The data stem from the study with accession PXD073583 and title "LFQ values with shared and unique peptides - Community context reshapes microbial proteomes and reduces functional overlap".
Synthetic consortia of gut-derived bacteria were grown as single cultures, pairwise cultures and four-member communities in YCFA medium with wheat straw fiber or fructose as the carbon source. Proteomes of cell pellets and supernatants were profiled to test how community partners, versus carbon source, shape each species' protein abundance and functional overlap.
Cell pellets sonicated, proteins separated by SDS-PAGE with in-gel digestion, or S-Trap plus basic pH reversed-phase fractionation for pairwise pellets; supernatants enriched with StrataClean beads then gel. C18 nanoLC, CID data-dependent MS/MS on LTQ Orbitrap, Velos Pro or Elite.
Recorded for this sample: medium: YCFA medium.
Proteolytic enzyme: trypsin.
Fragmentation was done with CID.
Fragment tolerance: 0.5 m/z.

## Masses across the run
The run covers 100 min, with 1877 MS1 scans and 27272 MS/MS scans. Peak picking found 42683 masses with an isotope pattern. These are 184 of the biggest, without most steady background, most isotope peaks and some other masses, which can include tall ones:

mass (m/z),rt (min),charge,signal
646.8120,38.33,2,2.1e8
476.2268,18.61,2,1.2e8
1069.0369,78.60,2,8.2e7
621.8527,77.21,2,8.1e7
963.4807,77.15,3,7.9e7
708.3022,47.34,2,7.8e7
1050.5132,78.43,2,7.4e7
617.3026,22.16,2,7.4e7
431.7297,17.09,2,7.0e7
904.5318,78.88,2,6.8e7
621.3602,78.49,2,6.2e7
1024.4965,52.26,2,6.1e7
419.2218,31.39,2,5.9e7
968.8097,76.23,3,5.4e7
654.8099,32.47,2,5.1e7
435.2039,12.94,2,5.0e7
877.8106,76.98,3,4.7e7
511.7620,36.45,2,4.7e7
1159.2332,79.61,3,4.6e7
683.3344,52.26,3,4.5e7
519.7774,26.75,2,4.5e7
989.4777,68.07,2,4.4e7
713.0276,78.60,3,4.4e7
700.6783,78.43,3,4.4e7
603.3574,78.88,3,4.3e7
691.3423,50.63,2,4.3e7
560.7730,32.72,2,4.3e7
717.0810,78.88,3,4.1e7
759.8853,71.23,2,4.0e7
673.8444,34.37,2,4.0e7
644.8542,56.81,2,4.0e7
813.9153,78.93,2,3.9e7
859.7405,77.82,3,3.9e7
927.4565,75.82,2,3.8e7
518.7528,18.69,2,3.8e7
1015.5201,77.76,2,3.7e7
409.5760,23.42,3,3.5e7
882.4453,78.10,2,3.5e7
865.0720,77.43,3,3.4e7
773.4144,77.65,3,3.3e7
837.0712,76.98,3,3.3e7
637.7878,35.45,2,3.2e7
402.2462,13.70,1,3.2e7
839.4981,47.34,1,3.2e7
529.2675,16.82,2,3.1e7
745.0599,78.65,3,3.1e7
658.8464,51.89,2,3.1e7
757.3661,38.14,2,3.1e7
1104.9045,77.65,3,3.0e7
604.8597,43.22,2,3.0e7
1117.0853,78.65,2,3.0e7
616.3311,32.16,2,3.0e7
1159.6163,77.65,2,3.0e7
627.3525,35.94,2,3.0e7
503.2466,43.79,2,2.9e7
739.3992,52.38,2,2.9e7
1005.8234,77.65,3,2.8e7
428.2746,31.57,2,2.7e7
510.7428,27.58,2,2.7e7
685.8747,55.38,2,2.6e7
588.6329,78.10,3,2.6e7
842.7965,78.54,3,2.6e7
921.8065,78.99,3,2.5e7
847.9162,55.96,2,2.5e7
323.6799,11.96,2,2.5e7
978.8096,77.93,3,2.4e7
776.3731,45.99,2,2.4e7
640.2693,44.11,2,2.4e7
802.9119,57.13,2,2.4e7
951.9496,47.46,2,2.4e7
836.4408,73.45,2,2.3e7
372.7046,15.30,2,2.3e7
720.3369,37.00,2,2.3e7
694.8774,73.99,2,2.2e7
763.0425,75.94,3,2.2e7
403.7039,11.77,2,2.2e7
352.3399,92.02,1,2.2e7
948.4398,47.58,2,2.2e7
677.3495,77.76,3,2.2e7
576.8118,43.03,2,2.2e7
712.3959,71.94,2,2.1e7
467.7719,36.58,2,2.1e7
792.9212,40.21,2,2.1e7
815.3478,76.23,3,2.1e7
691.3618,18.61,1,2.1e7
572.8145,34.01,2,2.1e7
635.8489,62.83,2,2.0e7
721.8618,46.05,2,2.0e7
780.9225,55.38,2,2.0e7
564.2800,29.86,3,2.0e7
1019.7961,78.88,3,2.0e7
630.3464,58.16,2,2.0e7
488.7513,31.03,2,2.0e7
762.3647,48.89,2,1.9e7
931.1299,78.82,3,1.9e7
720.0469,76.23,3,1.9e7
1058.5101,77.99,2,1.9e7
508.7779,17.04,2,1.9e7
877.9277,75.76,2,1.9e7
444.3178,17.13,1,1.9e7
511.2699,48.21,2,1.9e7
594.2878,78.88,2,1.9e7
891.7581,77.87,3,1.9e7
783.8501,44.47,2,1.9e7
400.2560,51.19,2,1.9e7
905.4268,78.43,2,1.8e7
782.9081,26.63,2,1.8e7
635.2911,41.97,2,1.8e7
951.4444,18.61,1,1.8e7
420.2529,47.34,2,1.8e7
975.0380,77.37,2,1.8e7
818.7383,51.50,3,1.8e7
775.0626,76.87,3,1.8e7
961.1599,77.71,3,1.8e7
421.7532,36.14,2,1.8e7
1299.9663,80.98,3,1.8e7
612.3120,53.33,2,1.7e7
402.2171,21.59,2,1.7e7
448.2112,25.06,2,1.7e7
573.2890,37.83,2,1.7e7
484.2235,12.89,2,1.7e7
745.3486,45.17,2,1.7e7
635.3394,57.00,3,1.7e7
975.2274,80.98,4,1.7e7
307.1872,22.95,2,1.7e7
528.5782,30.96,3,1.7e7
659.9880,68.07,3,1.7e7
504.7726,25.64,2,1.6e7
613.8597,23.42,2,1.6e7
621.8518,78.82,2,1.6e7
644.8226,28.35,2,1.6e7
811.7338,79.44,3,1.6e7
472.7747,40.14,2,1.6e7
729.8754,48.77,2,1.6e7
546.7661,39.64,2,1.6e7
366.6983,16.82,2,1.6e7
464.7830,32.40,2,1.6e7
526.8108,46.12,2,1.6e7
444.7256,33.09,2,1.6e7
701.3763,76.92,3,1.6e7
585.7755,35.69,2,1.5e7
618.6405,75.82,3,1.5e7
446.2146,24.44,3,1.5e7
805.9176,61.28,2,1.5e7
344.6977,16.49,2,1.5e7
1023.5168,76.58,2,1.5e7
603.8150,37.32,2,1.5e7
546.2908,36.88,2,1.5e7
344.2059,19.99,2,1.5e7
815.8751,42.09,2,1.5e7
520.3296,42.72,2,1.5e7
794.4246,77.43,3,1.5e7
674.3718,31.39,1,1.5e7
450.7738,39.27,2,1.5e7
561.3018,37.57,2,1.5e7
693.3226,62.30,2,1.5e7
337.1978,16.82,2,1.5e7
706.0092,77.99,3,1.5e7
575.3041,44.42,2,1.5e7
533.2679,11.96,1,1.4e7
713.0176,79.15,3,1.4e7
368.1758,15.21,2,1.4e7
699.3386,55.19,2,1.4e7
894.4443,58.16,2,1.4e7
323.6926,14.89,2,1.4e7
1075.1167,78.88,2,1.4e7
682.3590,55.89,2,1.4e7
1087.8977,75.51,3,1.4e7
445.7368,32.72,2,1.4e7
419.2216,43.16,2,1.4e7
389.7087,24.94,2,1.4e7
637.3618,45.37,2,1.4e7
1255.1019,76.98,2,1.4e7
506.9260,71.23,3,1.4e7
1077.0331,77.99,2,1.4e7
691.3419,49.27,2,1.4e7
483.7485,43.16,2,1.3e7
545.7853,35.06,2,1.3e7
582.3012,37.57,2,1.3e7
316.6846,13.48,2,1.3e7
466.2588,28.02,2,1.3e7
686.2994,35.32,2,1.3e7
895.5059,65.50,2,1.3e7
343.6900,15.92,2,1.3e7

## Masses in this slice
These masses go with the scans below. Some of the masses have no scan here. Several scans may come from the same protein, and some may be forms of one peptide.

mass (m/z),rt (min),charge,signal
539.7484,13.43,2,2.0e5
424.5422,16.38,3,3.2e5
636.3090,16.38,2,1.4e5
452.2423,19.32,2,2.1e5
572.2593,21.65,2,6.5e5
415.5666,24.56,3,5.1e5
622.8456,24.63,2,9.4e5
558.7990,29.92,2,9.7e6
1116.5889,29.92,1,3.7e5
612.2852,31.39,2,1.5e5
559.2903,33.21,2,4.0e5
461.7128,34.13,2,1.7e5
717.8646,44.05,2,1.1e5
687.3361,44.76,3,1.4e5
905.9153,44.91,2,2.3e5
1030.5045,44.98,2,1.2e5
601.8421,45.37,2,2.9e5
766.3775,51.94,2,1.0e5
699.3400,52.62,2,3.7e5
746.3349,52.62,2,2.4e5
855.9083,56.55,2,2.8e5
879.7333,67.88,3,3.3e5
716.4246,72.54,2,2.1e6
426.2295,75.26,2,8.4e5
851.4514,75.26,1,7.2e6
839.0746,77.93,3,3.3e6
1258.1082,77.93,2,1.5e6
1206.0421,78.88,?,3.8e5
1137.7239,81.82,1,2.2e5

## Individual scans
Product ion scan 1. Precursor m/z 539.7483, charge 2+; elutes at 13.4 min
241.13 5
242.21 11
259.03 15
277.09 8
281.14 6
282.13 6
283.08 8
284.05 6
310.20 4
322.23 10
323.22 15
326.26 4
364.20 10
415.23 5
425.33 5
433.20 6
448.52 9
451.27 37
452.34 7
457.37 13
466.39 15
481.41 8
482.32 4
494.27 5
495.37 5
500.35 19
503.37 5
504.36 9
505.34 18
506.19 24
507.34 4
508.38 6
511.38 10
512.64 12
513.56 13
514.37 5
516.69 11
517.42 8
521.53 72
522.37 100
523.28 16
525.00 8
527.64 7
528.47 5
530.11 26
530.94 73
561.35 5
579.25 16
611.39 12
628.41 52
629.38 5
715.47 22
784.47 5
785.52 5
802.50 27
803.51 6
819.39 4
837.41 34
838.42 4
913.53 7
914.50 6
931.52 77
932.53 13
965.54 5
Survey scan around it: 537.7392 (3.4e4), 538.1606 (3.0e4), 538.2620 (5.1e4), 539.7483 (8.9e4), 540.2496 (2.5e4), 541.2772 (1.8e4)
Ion assignments: 242.21 b2, 277.09 y2, 364.20 y3, 433.20 y4-H2O, 451.27 y4, 452.34 y4 isotope, 466.39 b8 2+, 500.35 b4, 530.94 precursor-H2O 2+, 561.35 y5-H2O, 579.25 y5, 611.39 b5-NH3, 628.41 b5, 629.38 b5 isotope, 715.47 b6, 784.47 b7-H2O, 785.52 b7-NH3, 802.50 b7, 803.51 b7 isotope, 819.39 y7-H2O, 837.41 y7, 838.42 y7 isotope, 913.53 b8-H2O, 931.52 b8, 932.53 b8 isotope, 965.54 y8
Candidates:
#1 LKEEQSSEE (99%)
Source protein: Replication-associated recombination protein A (SAMN02745229_03925, A0A1M6FJV2, Butyrivibrio fibrisolvens)

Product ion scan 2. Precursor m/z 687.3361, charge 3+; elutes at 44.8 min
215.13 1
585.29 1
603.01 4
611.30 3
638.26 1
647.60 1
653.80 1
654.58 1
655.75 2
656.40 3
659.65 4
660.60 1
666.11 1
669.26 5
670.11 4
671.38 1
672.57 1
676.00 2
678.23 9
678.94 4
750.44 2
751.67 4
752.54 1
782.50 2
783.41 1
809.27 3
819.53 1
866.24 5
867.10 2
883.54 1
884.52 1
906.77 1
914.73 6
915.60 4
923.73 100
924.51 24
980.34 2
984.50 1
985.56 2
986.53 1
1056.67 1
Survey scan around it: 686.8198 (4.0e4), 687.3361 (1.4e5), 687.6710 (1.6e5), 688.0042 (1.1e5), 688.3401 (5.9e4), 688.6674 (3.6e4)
Ion assignments: 603.01 y12 2+, 659.65 y13 2+, 751.67 y15 2+, 809.27 y16 2+, 866.24 y17 2+, 923.73 y18 2+, 980.34 y19 2+
Candidates:
#1 TIDNDLALTDHTPGYGSAAK (99%)
Source protein: Pyrophosphate--fructose 6-phosphate 1-phosphotransferase (pfp, A0A1M5YL93, Butyrivibrio fibrisolvens)

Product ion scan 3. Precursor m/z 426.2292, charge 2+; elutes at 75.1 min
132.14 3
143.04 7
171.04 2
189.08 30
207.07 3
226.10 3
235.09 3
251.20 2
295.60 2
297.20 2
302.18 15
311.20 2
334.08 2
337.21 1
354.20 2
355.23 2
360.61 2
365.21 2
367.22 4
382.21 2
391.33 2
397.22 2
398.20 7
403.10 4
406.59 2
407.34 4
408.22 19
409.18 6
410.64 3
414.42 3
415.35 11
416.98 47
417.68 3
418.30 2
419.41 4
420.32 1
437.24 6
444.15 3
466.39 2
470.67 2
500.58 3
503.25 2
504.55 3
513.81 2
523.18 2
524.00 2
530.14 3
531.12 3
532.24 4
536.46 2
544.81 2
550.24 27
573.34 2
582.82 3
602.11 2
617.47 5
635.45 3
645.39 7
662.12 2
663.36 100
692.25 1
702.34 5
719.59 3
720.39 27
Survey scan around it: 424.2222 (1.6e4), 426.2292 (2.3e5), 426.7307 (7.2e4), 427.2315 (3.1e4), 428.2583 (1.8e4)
Ion assignments: 132.14 y1, 189.08 y2, 207.07 a2, 235.09 b2, 302.18 y3, 415.35 y4, 416.98 precursor-H2O 2+, 437.24 b4, 532.24 b5-H2O, 550.24 b5, 645.39 b6-H2O, 663.36 b6, 702.34 b7-H2O, 720.39 b7
Candidates:
#1 AYSDLLGI (99%)
Source protein: Glucose-6-phosphate isomerase (pgi, A0A1M5WR47, Butyrivibrio fibrisolvens)

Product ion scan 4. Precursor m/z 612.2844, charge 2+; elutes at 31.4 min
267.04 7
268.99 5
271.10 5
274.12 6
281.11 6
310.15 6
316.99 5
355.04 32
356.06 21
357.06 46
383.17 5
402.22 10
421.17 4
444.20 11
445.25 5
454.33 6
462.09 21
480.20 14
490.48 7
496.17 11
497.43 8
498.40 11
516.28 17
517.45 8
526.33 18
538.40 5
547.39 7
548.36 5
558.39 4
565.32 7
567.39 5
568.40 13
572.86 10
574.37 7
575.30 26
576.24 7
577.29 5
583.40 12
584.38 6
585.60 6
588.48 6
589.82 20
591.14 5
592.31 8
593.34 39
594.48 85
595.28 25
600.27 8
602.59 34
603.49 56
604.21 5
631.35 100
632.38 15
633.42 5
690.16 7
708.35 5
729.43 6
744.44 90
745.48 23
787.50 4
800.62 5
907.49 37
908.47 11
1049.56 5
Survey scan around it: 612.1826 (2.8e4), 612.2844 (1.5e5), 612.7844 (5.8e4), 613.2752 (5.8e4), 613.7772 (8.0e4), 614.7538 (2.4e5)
Ion assignments: 274.12 y2, 316.99 b4, 402.22 y4, 454.33 y8 2+, 462.09 b5-H2O, 480.20 b5, 516.28 y5, 517.45 y5 isotope, 526.33 y10 2+, 565.32 a6, 575.30 b6-H2O, 576.24 b6-H2O isotope, 593.34 b6, 603.49 precursor-H2O 2+, 631.35 y6, 632.38 y6 isotope, 708.35 b7, 744.44 y7, 745.48 y7 isotope, 907.49 y8, 908.47 y8 isotope, 1049.56 b11
Candidates:
#1 GDGSYIDNGAVR (99%)
Source protein: Uncharacterized membrane protein (SAMN02745229_02874, A0A1M6A464, Butyrivibrio fibrisolvens)

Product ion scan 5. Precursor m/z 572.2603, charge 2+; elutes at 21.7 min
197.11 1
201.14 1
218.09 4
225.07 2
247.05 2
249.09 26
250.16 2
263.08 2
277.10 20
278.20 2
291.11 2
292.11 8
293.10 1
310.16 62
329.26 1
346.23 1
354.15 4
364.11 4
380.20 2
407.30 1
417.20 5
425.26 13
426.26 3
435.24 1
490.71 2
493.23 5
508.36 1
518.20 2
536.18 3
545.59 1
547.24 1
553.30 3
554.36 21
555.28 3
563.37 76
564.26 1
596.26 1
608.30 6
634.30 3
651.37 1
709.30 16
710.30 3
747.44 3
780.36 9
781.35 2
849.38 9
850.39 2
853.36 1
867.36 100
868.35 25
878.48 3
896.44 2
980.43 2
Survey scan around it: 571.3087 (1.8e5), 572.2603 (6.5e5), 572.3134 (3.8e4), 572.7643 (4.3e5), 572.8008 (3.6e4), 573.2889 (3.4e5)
Ion assignments: 247.05 y5 2+, 249.09 a2, 277.10 b2, 364.11 b3, 417.20 b4-H2O, 425.26 y9-H2O 2+, 493.23 y5, 518.20 b5-H2O, 536.18 b5, 563.37 precursor-H2O 2+, 608.30 y6, 634.30 b6-NH3, 709.30 y7, 780.36 y8, 781.35 y8 isotope, 849.38 y9-H2O, 853.36 b8, 867.36 y9, 868.35 y9 isotope, 980.43 y10
Candidates:
#1 YLSATDSDSGK (99%)
Source protein: ECF transporter S component (SAMN02745229_01655, A0A1M5YP23, Butyrivibrio fibrisolvens)

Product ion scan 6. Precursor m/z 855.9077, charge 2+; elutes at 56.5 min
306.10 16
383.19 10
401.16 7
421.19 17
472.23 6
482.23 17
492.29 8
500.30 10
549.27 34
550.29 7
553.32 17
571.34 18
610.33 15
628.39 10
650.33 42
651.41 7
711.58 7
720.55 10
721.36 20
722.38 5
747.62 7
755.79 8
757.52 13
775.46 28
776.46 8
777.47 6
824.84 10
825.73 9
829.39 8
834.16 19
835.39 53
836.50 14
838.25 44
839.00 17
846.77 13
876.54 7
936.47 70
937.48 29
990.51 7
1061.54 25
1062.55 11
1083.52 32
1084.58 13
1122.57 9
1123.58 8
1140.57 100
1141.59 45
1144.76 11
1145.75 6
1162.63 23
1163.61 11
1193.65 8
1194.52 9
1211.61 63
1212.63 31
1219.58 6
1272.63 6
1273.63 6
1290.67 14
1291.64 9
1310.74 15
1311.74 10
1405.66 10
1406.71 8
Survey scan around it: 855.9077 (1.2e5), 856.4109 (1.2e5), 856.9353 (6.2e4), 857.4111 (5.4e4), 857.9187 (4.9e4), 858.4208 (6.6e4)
Ion assignments: no assignments
Candidates: none found

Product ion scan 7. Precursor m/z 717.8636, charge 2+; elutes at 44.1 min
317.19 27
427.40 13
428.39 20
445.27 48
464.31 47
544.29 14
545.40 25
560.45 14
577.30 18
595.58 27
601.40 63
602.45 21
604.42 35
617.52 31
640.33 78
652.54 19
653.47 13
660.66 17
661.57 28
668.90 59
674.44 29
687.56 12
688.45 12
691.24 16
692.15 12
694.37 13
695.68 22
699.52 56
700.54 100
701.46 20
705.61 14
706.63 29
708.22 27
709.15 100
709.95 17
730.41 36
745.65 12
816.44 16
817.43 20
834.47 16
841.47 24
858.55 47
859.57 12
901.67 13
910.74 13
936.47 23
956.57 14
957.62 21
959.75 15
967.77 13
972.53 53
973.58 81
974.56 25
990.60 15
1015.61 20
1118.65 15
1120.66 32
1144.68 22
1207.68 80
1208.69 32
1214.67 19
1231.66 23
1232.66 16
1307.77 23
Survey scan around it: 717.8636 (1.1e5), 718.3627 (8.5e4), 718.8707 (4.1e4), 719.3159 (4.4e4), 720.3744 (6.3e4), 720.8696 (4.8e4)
Ion assignments: 317.19 y3, 427.40 y4-H2O, 445.27 y4 or b4-NH3, 544.29 y5, 577.30 b5, 601.40 y6, 602.45 y6 isotope, 604.42 y11 2+, 661.57 y12 2+, 709.15 precursor-H2O 2+, 730.41 y7, 816.44 b7-H2O, 817.43 b7-NH3, 834.47 b7, 841.47 y8-NH3, 858.55 y8, 859.57 y8 isotope, 956.57 y9-NH3, 972.53 b9-H2O, 973.58 y9, 974.56 y9 isotope, 990.60 b9, 1118.65 b10, 1120.66 y10, 1207.68 y11, 1208.69 y11 isotope, 1214.67 b11-NH3, 1231.66 b11, 1232.66 b11 isotope
Candidates:
#1 LNSFDQEGVQLGK (99%)
Source protein: Glucose-6-phosphate isomerase (pgi, A0A1M5WR47, Butyrivibrio fibrisolvens)

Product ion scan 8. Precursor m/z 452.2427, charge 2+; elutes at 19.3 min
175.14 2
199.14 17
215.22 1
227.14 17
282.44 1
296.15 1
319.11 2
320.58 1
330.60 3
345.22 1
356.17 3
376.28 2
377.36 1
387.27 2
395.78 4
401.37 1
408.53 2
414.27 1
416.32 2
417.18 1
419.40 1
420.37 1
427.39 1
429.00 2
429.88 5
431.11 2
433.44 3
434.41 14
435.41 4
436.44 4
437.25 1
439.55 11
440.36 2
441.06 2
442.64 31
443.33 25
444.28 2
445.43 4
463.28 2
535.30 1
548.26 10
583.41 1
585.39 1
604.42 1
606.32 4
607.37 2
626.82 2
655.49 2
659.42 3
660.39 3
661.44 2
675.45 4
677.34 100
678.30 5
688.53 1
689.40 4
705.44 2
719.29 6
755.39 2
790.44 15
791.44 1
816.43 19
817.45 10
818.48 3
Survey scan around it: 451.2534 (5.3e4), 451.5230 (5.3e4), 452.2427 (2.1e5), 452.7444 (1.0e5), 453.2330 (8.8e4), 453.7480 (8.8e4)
Ion assignments: 199.14 a2, 227.14 b2, 356.17 b3, 395.78 y7 2+, 434.41 y4, 435.41 y4 isotope, 443.33 precursor-H2O 2+, 548.26 y5, 659.42 y6-H2O, 677.34 y6, 678.30 y6 isotope, 790.44 y7, 791.44 y7 isotope
Candidates:
#1 ILENDTAK (85%)
Source protein: Arabinogalactan oligomer / maltooligosaccharide transport system substrate-binding protein (SAMN02745229_02952, A0A1M6AFL0, Butyrivibrio fibrisolvens)

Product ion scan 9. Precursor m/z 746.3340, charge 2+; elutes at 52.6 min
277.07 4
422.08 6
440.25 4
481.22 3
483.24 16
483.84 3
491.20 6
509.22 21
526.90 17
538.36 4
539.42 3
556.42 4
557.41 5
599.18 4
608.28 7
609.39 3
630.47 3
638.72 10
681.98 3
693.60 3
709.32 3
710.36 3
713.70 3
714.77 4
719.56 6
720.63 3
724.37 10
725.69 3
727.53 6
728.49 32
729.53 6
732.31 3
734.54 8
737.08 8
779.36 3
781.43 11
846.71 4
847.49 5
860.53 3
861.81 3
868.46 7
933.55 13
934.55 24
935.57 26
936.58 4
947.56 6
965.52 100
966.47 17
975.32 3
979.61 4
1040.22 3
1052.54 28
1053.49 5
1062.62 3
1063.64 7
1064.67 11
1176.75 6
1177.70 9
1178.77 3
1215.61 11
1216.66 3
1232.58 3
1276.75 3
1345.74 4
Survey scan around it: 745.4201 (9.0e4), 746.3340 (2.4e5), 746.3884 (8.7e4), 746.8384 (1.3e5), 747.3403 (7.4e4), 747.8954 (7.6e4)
Ion assignments: 277.07 b2, 440.25 b3, 483.24 y9 2+, 509.22 b4-H2O, 526.90 y10 2+, 609.39 y5, 681.98 y12 2+, 724.37 y6, 781.43 y7, 868.46 y8, 947.56 y9-H2O, 965.52 y9, 966.47 y9 isotope, 1052.54 y10, 1053.49 y10 isotope, 1215.61 y11, 1216.66 y11 isotope, 1232.58 b11
Candidates:
#1 EFYSPSGN(deam)GYELK (98%)
Source protein: Replication-associated recombination protein A (SAMN02745229_03925, A0A1M6FJV2, Butyrivibrio fibrisolvens)

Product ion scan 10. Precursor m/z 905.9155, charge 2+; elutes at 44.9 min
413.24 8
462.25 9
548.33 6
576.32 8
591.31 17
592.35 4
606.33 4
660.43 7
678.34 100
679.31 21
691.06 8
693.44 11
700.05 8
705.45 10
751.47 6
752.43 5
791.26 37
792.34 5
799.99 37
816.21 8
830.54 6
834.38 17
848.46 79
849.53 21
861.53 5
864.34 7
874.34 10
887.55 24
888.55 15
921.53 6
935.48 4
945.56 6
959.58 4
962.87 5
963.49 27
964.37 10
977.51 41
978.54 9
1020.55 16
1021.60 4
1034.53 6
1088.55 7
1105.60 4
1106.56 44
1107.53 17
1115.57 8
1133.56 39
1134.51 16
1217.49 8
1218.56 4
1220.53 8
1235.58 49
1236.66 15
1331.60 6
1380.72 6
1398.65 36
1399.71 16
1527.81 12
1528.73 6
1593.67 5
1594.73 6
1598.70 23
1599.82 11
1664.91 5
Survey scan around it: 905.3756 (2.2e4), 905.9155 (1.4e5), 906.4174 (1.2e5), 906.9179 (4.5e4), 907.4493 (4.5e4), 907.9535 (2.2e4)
Ion assignments: 413.24 b4, 462.25 y4, 548.33 a5, 576.32 b5, 591.31 y5, 592.35 y5 isotope, 660.43 y6-H2O, 678.34 y6, 679.31 y6 isotope, 691.06 y12-H2O 2+, 700.05 y12 2+, 705.45 b6, 791.26 y7, 792.34 y7 isotope, 799.99 y14 2+, 830.54 y8-H2O, 834.38 b7, 848.46 y8, 935.48 a8, 945.56 b8-H2O, 959.58 y9-H2O, 963.49 b8, 964.37 b8 isotope, 977.51 y9, 978.54 y9 isotope, 1020.55 b9, 1021.60 b9 isotope, 1088.55 y10-H2O, 1105.60 a10, 1106.56 y10, 1107.53 y10 isotope, 1115.57 b10-H2O, 1133.56 b10, 1134.51 b10 isotope, 1217.49 y11-H2O, 1220.53 b11, 1235.58 y11, 1236.66 y11 isotope, 1331.60 b12-H2O, 1380.72 y12-H2O, 1398.65 y12, 1399.71 y12 isotope, 1527.81 y13, 1528.73 y13 isotope, 1593.67 b14, 1598.70 y14, 1599.82 y14 isotope, 1664.91 b15
Candidates:
#1 LVAEYEEEGLSEDEAK (99%)
Source protein: Arabinogalactan oligomer / maltooligosaccharide transport system substrate-binding protein (SAMN02745229_02952, A0A1M6AFL0, Butyrivibrio fibrisolvens)

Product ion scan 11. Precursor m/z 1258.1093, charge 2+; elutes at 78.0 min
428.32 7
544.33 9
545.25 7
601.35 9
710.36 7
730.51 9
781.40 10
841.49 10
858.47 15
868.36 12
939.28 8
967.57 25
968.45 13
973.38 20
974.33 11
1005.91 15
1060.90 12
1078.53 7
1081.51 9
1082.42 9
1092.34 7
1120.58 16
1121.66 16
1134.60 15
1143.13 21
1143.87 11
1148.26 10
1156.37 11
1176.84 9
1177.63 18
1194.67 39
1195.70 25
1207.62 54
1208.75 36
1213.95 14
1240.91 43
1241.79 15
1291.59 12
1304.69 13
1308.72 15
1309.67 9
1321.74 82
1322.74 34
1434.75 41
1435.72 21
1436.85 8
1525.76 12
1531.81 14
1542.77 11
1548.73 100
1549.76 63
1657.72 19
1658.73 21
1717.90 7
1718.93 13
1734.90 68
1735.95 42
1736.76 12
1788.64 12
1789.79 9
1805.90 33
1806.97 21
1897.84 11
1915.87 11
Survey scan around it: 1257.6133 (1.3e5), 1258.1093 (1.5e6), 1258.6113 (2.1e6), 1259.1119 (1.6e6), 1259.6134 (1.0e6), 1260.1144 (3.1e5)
Against scan 7, this peptide measures about 1080.49 Da heavier. The peaks in common include that scan's y5, y6, y7, y8, y9, y10 and y11. Moved by the same mass: that scan's b5 to 1657.72 (b14 here).
Ion assignments: 428.32 y4-NH3, 544.33 y5, 601.35 y6, 710.36 b6, 730.51 y7, 781.40 b7, 841.49 y8-NH3, 858.47 y8, 939.28 a8, 967.57 b8, 968.45 b8 isotope, 973.38 y9, 974.33 y9 isotope, 1005.91 y18 2+, 1081.51 b9, 1120.58 y10, 1143.13 y20 2+, 1177.63 b10-NH3, 1194.67 b10, 1195.70 b10 isotope, 1207.62 y11, 1208.75 y11 isotope, 1291.59 b11-NH3, 1304.69 y12-NH3, 1308.72 b11, 1309.67 b11 isotope, 1321.74 y12, 1322.74 y12 isotope, 1434.75 y13, 1435.72 y13 isotope, 1525.76 b13-NH3, 1531.81 y14-NH3, 1542.77 b13, 1548.73 y14, 1549.76 y14 isotope, 1657.72 b14, 1658.73 b14 isotope, 1717.90 y15-NH3, 1734.90 y15, 1735.95 y15 isotope, 1805.90 y16, 1806.97 y16 isotope, 1897.84 b16-NH3
Candidates:
#1 VMFQGFAWNLNSFDQEGVQLGK (99%)
Source protein: Glucose-6-phosphate isomerase (pgi, A0A1M5WR47, Butyrivibrio fibrisolvens)

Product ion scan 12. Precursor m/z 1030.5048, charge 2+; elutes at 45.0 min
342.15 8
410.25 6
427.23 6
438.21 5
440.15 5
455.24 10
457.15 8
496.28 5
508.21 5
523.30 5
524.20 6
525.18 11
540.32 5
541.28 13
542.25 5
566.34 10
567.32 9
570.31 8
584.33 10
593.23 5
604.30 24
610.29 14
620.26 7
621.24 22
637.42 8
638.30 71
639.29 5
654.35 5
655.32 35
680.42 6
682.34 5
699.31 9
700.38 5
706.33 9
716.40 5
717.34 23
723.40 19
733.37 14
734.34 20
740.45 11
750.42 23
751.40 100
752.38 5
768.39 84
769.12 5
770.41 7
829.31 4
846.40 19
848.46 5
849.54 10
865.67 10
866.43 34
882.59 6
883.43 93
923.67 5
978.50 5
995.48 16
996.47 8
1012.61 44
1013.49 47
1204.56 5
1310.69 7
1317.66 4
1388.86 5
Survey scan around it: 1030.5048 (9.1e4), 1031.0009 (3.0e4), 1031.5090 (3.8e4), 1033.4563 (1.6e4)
Ion assignments: 427.23 b4-NH3, 541.28 b5-H2O, 654.35 b6-H2O, 655.32 b6-NH3, 733.37 y8-NH3, 750.42 y8, 751.40 y15 2+, 923.67 y18 2+, 1204.56 y12, 1310.69 b12, 1317.66 y13, 1388.86 y14
Candidates:
#1 TIDNDLALTDHTPGYGSAAK (90%)
Source protein: Pyrophosphate--fructose 6-phosphate 1-phosphotransferase (pfp, A0A1M5YL93, Butyrivibrio fibrisolvens)

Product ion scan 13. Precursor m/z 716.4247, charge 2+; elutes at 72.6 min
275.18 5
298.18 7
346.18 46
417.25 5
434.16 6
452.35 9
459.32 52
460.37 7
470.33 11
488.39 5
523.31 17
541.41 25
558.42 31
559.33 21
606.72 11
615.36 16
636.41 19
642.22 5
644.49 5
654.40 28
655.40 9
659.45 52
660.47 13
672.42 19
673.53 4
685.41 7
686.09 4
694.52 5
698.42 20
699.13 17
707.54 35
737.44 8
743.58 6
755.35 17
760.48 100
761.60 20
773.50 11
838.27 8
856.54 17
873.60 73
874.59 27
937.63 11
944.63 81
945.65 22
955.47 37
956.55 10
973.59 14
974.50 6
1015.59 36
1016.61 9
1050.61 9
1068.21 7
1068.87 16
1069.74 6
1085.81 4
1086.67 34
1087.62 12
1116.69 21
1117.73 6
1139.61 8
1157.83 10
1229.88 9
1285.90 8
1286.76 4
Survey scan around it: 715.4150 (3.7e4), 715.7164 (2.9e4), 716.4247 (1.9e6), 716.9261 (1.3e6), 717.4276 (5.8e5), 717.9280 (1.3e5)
Ion assignments: no assignments
Candidates: no reliable match

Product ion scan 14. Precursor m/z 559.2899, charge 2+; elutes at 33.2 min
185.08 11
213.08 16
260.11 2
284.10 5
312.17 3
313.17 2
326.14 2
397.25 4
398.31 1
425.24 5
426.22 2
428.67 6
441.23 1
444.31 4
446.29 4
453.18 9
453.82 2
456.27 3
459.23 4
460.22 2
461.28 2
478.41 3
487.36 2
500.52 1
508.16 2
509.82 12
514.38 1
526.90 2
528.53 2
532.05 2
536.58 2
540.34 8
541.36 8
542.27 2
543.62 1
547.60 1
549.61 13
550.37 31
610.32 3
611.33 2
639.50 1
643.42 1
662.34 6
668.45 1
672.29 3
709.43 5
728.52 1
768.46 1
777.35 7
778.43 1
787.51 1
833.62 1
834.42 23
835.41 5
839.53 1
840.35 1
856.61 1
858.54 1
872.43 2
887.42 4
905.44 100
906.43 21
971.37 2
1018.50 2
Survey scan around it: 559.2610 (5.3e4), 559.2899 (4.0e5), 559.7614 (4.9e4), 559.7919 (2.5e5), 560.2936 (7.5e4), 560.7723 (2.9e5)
Ion assignments: 185.08 a2, 213.08 b2, 284.10 b3, 446.29 y4, 453.18 y9 2+, 456.27 b5, 509.82 y10 2+, 550.37 precursor-H2O 2+, 662.34 y6, 672.29 b7, 777.35 y7, 778.43 y7 isotope, 834.42 y8, 835.41 y8 isotope, 887.42 y9-H2O, 905.44 y9, 906.43 y9 isotope, 971.37 b10
Candidates:
#1 VLAGDTDN(deam)ALK (98%)
Source protein: Glucose-6-phosphate isomerase (pgi, A0A1M5WR47, Butyrivibrio fibrisolvens)

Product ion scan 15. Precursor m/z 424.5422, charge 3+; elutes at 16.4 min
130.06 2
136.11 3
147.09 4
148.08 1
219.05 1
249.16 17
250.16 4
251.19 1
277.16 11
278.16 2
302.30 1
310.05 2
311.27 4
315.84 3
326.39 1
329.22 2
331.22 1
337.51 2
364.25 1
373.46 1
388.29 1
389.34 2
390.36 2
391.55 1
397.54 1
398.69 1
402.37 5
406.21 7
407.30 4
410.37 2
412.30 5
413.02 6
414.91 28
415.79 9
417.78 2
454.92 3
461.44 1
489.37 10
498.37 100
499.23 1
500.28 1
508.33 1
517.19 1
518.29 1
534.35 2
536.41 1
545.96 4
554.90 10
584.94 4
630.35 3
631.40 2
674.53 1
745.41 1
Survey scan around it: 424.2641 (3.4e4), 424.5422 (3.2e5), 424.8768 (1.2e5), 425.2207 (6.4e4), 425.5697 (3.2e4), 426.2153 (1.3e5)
Ion assignments: 147.09 y1, 249.16 a2, 277.16 b2, 311.27 y6 2+, 454.92 y9 2+, 489.37 y10-H2O 2+, 498.37 y10 2+, 534.35 y5, 545.96 y11-H2O 2+, 554.90 y11 2+
Candidates:
#1 YLSATDSDSGKK (99%)
Source protein: ECF transporter S component (SAMN02745229_01655, A0A1M5YP23, Butyrivibrio fibrisolvens)

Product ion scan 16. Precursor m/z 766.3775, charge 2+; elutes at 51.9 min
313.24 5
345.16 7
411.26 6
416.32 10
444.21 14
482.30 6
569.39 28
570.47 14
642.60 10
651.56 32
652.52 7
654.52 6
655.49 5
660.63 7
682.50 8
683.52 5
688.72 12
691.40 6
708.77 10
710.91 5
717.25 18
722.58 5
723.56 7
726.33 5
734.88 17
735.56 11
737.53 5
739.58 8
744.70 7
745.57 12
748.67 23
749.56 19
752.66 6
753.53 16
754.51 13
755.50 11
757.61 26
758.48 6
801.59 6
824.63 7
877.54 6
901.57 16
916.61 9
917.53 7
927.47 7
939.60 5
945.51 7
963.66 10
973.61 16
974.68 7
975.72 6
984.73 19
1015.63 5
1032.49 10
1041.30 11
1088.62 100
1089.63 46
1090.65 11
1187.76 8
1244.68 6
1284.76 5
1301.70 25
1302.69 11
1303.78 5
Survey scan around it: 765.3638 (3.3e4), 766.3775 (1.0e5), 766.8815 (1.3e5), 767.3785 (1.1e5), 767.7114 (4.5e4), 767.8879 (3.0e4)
Ion assignments: 345.16 b4, 411.26 y3, 416.32 a5, 444.21 b5, 482.30 y4, 569.39 y5, 570.47 y5 isotope, 642.60 y13-H2O 2+, 651.56 y13 2+, 682.50 y6, 717.25 y14 2+, 735.56 y7-H2O, 753.53 y7, 757.61 precursor-H2O 2+, 916.61 y8, 917.53 y8 isotope, 945.51 b10-H2O, 963.66 b10, 973.61 y9, 974.68 y9 isotope, 1032.49 b11-H2O, 1088.62 y10, 1089.63 y10 isotope, 1187.76 y11, 1244.68 y12, 1301.70 y13, 1302.69 y13 isotope
Candidates:
#1 VMGGVN(deam)GYAISAYTK (98%)
Source protein: Arabinogalactan oligomer / maltooligosaccharide transport system substrate-binding protein (SAMN02745229_02952, A0A1M6AFL0, Butyrivibrio fibrisolvens)

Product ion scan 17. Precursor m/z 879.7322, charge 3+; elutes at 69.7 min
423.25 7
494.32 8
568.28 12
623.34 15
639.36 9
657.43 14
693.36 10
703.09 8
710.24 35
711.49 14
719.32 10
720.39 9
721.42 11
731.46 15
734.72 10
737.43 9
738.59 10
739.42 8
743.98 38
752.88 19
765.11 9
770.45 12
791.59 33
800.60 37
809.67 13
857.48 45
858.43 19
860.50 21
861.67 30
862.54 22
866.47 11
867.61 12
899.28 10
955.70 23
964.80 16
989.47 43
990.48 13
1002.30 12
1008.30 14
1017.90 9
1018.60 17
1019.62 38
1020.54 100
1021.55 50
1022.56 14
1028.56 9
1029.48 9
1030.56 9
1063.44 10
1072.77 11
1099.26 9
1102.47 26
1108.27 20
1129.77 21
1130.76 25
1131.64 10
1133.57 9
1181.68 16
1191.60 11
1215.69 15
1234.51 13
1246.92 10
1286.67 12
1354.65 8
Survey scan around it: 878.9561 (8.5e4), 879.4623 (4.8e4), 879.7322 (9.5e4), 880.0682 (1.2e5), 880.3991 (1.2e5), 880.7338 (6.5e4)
Ion assignments: no assignments
Candidates: unassigned

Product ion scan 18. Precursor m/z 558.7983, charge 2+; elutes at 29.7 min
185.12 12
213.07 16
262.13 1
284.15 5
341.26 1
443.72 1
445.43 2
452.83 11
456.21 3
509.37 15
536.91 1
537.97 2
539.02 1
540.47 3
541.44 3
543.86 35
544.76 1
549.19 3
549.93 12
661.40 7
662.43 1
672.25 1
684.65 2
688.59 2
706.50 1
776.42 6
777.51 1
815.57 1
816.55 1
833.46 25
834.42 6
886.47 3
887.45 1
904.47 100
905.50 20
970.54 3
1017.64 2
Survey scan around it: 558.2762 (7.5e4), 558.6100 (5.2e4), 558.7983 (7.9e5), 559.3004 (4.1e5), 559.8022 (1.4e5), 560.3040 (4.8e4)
Relative to scan 14, the neutral mass is about 0.98 Da lighter. Shared peaks include scan 14's b2, b3, b5, y9 2+ and y10 2+.
Ion assignments: 185.12 a2, 213.07 b2, 284.15 b3, 341.26 b4, 452.83 y9 2+, 456.21 b5, 509.37 y10 2+, 549.93 precursor-H2O 2+, 661.40 y6, 662.43 y6 isotope, 776.42 y7, 777.51 y7 isotope, 833.46 y8, 834.42 y8 isotope, 886.47 y9-H2O, 904.47 y9, 905.50 y9 isotope, 970.54 b10, 1017.64 y10
Candidates:
#1 VLAGDTDNALK (99%)
Source protein: Glucose-6-phosphate isomerase (pgi, A0A1M5WR47, Butyrivibrio fibrisolvens)

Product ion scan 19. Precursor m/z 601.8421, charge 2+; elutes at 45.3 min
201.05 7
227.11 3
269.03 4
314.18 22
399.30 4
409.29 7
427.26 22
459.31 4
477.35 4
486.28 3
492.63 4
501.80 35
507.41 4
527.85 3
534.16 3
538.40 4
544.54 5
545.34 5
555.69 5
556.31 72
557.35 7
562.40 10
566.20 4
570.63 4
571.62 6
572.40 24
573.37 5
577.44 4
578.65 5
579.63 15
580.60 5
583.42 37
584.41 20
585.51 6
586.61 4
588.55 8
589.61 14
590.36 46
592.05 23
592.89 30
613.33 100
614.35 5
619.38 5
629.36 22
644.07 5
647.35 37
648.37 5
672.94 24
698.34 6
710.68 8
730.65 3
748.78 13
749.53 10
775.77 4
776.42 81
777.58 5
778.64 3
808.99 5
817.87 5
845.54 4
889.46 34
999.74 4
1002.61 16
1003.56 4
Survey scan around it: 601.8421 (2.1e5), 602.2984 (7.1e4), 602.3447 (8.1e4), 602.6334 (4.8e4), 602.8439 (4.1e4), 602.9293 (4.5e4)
Ion assignments: 201.05 b2, 314.18 b3, 399.30 a4, 409.29 b4-H2O, 427.26 b4, 459.31 y5, 501.80 y10 2+, 556.31 y6, 557.35 y6 isotope, 562.40 a5, 572.40 b5-H2O, 573.37 b5-H2O isotope, 590.36 b5, 592.89 precursor-H2O 2+, 613.33 y7, 614.35 y7 isotope, 619.38 a6, 629.36 b6-H2O, 647.35 b6, 648.37 b6 isotope, 776.42 y8, 777.58 y8 isotope, 889.46 y9, 1002.61 y10, 1003.56 y10 isotope
Candidates:
#1 SIILYGPPGTGK (99%)
Source protein: Replication-associated recombination protein A (SAMN02745229_03925, A0A1M6FJV2, Butyrivibrio fibrisolvens)

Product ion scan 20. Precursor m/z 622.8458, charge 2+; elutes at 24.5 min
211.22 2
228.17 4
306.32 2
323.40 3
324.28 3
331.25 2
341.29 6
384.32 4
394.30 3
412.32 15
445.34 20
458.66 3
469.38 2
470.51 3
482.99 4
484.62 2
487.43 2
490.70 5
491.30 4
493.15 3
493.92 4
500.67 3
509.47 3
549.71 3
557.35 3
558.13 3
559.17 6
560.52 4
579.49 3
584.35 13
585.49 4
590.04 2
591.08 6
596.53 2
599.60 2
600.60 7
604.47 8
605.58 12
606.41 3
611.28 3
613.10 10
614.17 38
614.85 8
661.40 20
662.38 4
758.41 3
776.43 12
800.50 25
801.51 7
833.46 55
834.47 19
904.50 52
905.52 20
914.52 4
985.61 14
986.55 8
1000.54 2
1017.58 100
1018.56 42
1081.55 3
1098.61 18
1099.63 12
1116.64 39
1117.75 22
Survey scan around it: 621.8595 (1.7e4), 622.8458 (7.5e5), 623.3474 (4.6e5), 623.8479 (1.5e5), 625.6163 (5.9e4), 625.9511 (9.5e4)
Compared with scan 18, the neutral mass is about 128.10 Da heavier. The peaks in common include that scan's y6, y7, y8, y9, y10 and y10 2+. Shifted by that mass: that scan's b2 to 341.29 (b3 here), b3 to 412.32 (b4 here), b4 to 469.38 (b5 here), b5 to 584.35 (b6 here), b10 to 1098.61 (b11 here).
Ion assignments: 211.22 b2-NH3, 228.17 b2, 323.40 b3-H2O, 331.25 y3, 341.29 b3, 384.32 a4, 394.30 b4-H2O, 412.32 b4, 445.34 y4, 469.38 b5, 509.47 y10 2+, 584.35 b6, 585.49 b6 isotope, 614.17 precursor-H2O 2+, 661.40 y6, 662.38 y6 isotope, 758.41 y7-H2O, 776.43 y7, 800.50 b8, 801.51 b8 isotope, 833.46 y8, 834.47 y8 isotope, 904.50 y9, 905.52 y9 isotope, 914.52 b9, 985.61 b10, 986.55 b10 isotope, 1000.54 y10-NH3, 1017.58 y10, 1018.56 y10 isotope, 1081.55 b11-NH3, 1098.61 b11, 1116.64 y11, 1117.75 y11 isotope
Candidates:
#1 KVLAGDTDNALK (99%)
Source protein: Glucose-6-phosphate isomerase (pgi, A0A1M5WR47, Butyrivibrio fibrisolvens)

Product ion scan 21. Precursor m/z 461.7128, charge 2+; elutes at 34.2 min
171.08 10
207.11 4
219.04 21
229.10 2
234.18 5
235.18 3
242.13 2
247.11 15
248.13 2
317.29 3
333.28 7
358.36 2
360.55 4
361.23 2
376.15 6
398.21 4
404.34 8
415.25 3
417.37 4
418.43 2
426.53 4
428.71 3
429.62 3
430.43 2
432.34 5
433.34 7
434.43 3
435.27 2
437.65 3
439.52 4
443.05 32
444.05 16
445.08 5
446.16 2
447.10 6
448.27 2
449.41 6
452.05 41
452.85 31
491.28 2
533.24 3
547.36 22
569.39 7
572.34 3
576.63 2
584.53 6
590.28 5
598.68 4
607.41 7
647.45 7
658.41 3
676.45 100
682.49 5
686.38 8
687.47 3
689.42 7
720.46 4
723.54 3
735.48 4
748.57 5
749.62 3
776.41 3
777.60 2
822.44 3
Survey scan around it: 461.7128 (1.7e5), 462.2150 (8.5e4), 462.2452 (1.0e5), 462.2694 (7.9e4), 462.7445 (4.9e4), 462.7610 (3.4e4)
Ion assignments: 219.04 a2, 229.10 b2-H2O, 234.18 y2, 247.11 b2, 333.28 y3, 376.15 b3, 432.34 y4, 491.28 b4, 547.36 y5, 572.34 b5-H2O, 590.28 b5, 658.41 y6-H2O, 676.45 y6, 689.42 b6, 776.41 b7
Candidates:
#1 DMEDVVSK (99%)
Source protein: Replication-associated recombination protein A (SAMN02745229_03925, A0A1M6FJV2, Butyrivibrio fibrisolvens)

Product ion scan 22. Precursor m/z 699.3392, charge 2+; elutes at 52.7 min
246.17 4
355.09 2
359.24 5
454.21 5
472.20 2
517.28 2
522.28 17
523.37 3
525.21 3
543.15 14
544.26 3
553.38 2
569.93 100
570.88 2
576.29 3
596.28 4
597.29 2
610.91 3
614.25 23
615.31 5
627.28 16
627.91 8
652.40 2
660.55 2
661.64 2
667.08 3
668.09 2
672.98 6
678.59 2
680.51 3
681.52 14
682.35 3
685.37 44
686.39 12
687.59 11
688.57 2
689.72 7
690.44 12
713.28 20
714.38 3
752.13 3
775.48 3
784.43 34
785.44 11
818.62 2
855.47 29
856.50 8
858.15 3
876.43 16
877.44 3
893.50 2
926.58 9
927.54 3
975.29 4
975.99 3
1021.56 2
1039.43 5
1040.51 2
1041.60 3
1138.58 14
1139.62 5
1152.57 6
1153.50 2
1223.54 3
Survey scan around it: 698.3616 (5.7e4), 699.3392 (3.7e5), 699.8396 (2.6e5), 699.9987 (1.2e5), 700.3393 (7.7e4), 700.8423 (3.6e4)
Ion assignments: 246.17 y2, 359.24 y3, 454.21 b5-H2O, 472.20 b5, 522.28 y4, 523.37 y4 isotope, 525.21 b6-H2O, 543.15 b6, 544.26 b6 isotope, 569.93 y10 2+, 596.28 b7-H2O, 614.25 b7, 615.31 b7 isotope, 627.28 y11 2+, 685.37 y5, 686.39 y5 isotope, 690.44 precursor-H2O 2+, 713.28 b8, 714.38 b8 isotope, 784.43 y6, 785.44 y6 isotope, 855.47 y7, 856.50 y7 isotope, 876.43 b9, 877.44 b9 isotope, 926.58 y8, 927.54 y8 isotope, 1021.56 b10-H2O, 1039.43 b10, 1040.51 b10 isotope, 1041.60 y9, 1138.58 y10, 1139.62 y10 isotope, 1152.57 b11, 1153.50 b11 isotope, 1223.54 b12
Candidates:
#1 GSDPDAAVYYLAR (99%)
Source protein: Replication-associated recombination protein A (SAMN02745229_03925, A0A1M6FJV2, Butyrivibrio fibrisolvens)

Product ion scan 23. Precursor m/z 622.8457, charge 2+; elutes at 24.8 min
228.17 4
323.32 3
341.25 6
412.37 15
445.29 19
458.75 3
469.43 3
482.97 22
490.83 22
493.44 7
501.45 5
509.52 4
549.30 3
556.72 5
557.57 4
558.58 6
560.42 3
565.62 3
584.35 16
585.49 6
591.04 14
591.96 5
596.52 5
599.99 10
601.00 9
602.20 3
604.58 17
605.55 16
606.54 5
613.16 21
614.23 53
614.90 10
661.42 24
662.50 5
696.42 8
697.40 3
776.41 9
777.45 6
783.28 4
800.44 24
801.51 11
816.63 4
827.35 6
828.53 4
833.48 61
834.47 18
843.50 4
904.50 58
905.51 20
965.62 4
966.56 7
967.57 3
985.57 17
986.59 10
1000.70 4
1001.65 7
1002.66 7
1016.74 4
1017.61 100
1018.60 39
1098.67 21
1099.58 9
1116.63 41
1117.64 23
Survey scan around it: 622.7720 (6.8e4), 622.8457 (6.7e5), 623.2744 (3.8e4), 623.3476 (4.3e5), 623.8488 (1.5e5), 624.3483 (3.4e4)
The same precursor as scan 20 and at about the same time. Recurring here: scan 20's y4, y6, y7, y8, y9, y10, y10 2+ and y11.
Ion assignments: 228.17 b2, 323.32 b3-H2O, 341.25 b3, 412.37 b4, 445.29 y4, 469.43 b5, 509.52 y10 2+, 560.42 y5, 584.35 b6, 585.49 b6 isotope, 614.23 precursor-H2O 2+, 661.42 y6, 662.50 y6 isotope, 776.41 y7, 777.45 y7 isotope, 800.44 b8, 801.51 b8 isotope, 833.48 y8, 834.47 y8 isotope, 904.50 y9, 905.51 y9 isotope, 985.57 b10, 986.59 b10 isotope, 1017.61 y10, 1018.60 y10 isotope, 1098.67 b11, 1116.63 y11, 1117.64 y11 isotope
Candidates:
#1 KVLAGDTDNALK (99%)
Source protein: Glucose-6-phosphate isomerase (pgi, A0A1M5WR47, Butyrivibrio fibrisolvens)

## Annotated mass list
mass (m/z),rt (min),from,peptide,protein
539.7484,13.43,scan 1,LKEEQSSEE,Replication-associated recombination protein A (A0A1M6FJV2)
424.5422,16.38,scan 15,YLSATDSDSGKK,ECF transporter S component (A0A1M5YP23)
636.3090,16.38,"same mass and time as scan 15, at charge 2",YLSATDSDSGKK,ECF transporter S component (A0A1M5YP23)
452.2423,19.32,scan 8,ILENDTAK,Arabinogalactan oligomer / maltooligosaccharide transport system substrate-binding protein (A0A1M6AFL0)
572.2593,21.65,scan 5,YLSATDSDSGK,ECF transporter S component (A0A1M5YP23)
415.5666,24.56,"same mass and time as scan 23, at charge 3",KVLAGDTDNALK,pgi
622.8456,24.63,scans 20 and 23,KVLAGDTDNALK,pgi
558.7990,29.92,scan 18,VLAGDTDNALK,pgi
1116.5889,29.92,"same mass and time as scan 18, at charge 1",VLAGDTDNALK,pgi
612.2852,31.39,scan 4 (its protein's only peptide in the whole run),GDGSYIDNGAVR,Uncharacterized membrane protein (A0A1M6A464) (rests on one peptide)
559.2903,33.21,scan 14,VLAGDTDN(deam)ALK,pgi
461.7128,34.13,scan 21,DMEDVVSK,Replication-associated recombination protein A (A0A1M6FJV2)
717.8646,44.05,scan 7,LNSFDQEGVQLGK,pgi
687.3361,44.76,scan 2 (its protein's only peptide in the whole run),TIDNDLALTDHTPGYGSAAK,pfp (rests on one peptide)
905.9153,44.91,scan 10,LVAEYEEEGLSEDEAK,Arabinogalactan oligomer / maltooligosaccharide transport system substrate-binding protein (A0A1M6AFL0)
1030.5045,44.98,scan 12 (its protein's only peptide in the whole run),TIDNDLALTDHTPGYGSAAK,pfp (rests on one peptide)
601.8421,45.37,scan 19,SIILYGPPGTGK,Replication-associated recombination protein A (A0A1M6FJV2)
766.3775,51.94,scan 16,VMGGVN(deam)GYAISAYTK,Arabinogalactan oligomer / maltooligosaccharide transport system substrate-binding protein (A0A1M6AFL0)
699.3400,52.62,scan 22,GSDPDAAVYYLAR,Replication-associated recombination protein A (A0A1M6FJV2)
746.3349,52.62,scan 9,EFYSPSGN(deam)GYELK,Replication-associated recombination protein A (A0A1M6FJV2)
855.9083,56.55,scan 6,not assigned,-
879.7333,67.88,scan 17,not assigned,-
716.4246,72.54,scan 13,not assigned,-
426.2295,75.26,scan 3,AYSDLLGI,pgi
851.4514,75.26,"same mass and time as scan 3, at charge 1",AYSDLLGI,pgi
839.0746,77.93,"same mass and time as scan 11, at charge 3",VMFQGFAWNLNSFDQEGVQLGK,pgi
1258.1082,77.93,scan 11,VMFQGFAWNLNSFDQEGVQLGK,pgi
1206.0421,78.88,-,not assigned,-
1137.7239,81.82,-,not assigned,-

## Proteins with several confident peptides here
- Scans 1, 9, 19, 21 and 22: 5 peptides of Replication-associated recombination protein A (SAMN02745229_03925, A0A1M6FJV2, Butyrivibrio fibrisolvens). These scans cover residues 54-65, 92-99, 271-283, 416-428 and 444-452 of its 452 residues.
- Scans 3, 7, 11, 14, 18, 20 and 23: 5 peptides of Glucose-6-phosphate isomerase (pgi, A0A1M5WR47, Butyrivibrio fibrisolvens). These scans cover residues 482-503 and 508-527 of its 527 residues.
- Scans 5 and 15: 2 peptides of ECF transporter S component (SAMN02745229_01655, A0A1M5YP23, Butyrivibrio fibrisolvens). These scans cover residues 179-190 of its 200 residues.
- Scans 8, 10 and 16: 3 peptides of Arabinogalactan oligomer / maltooligosaccharide transport system substrate-binding protein (SAMN02745229_02952, A0A1M6AFL0, Butyrivibrio fibrisolvens). These scans cover residues 49-56, 312-327 and 366-380 of its 498 residues.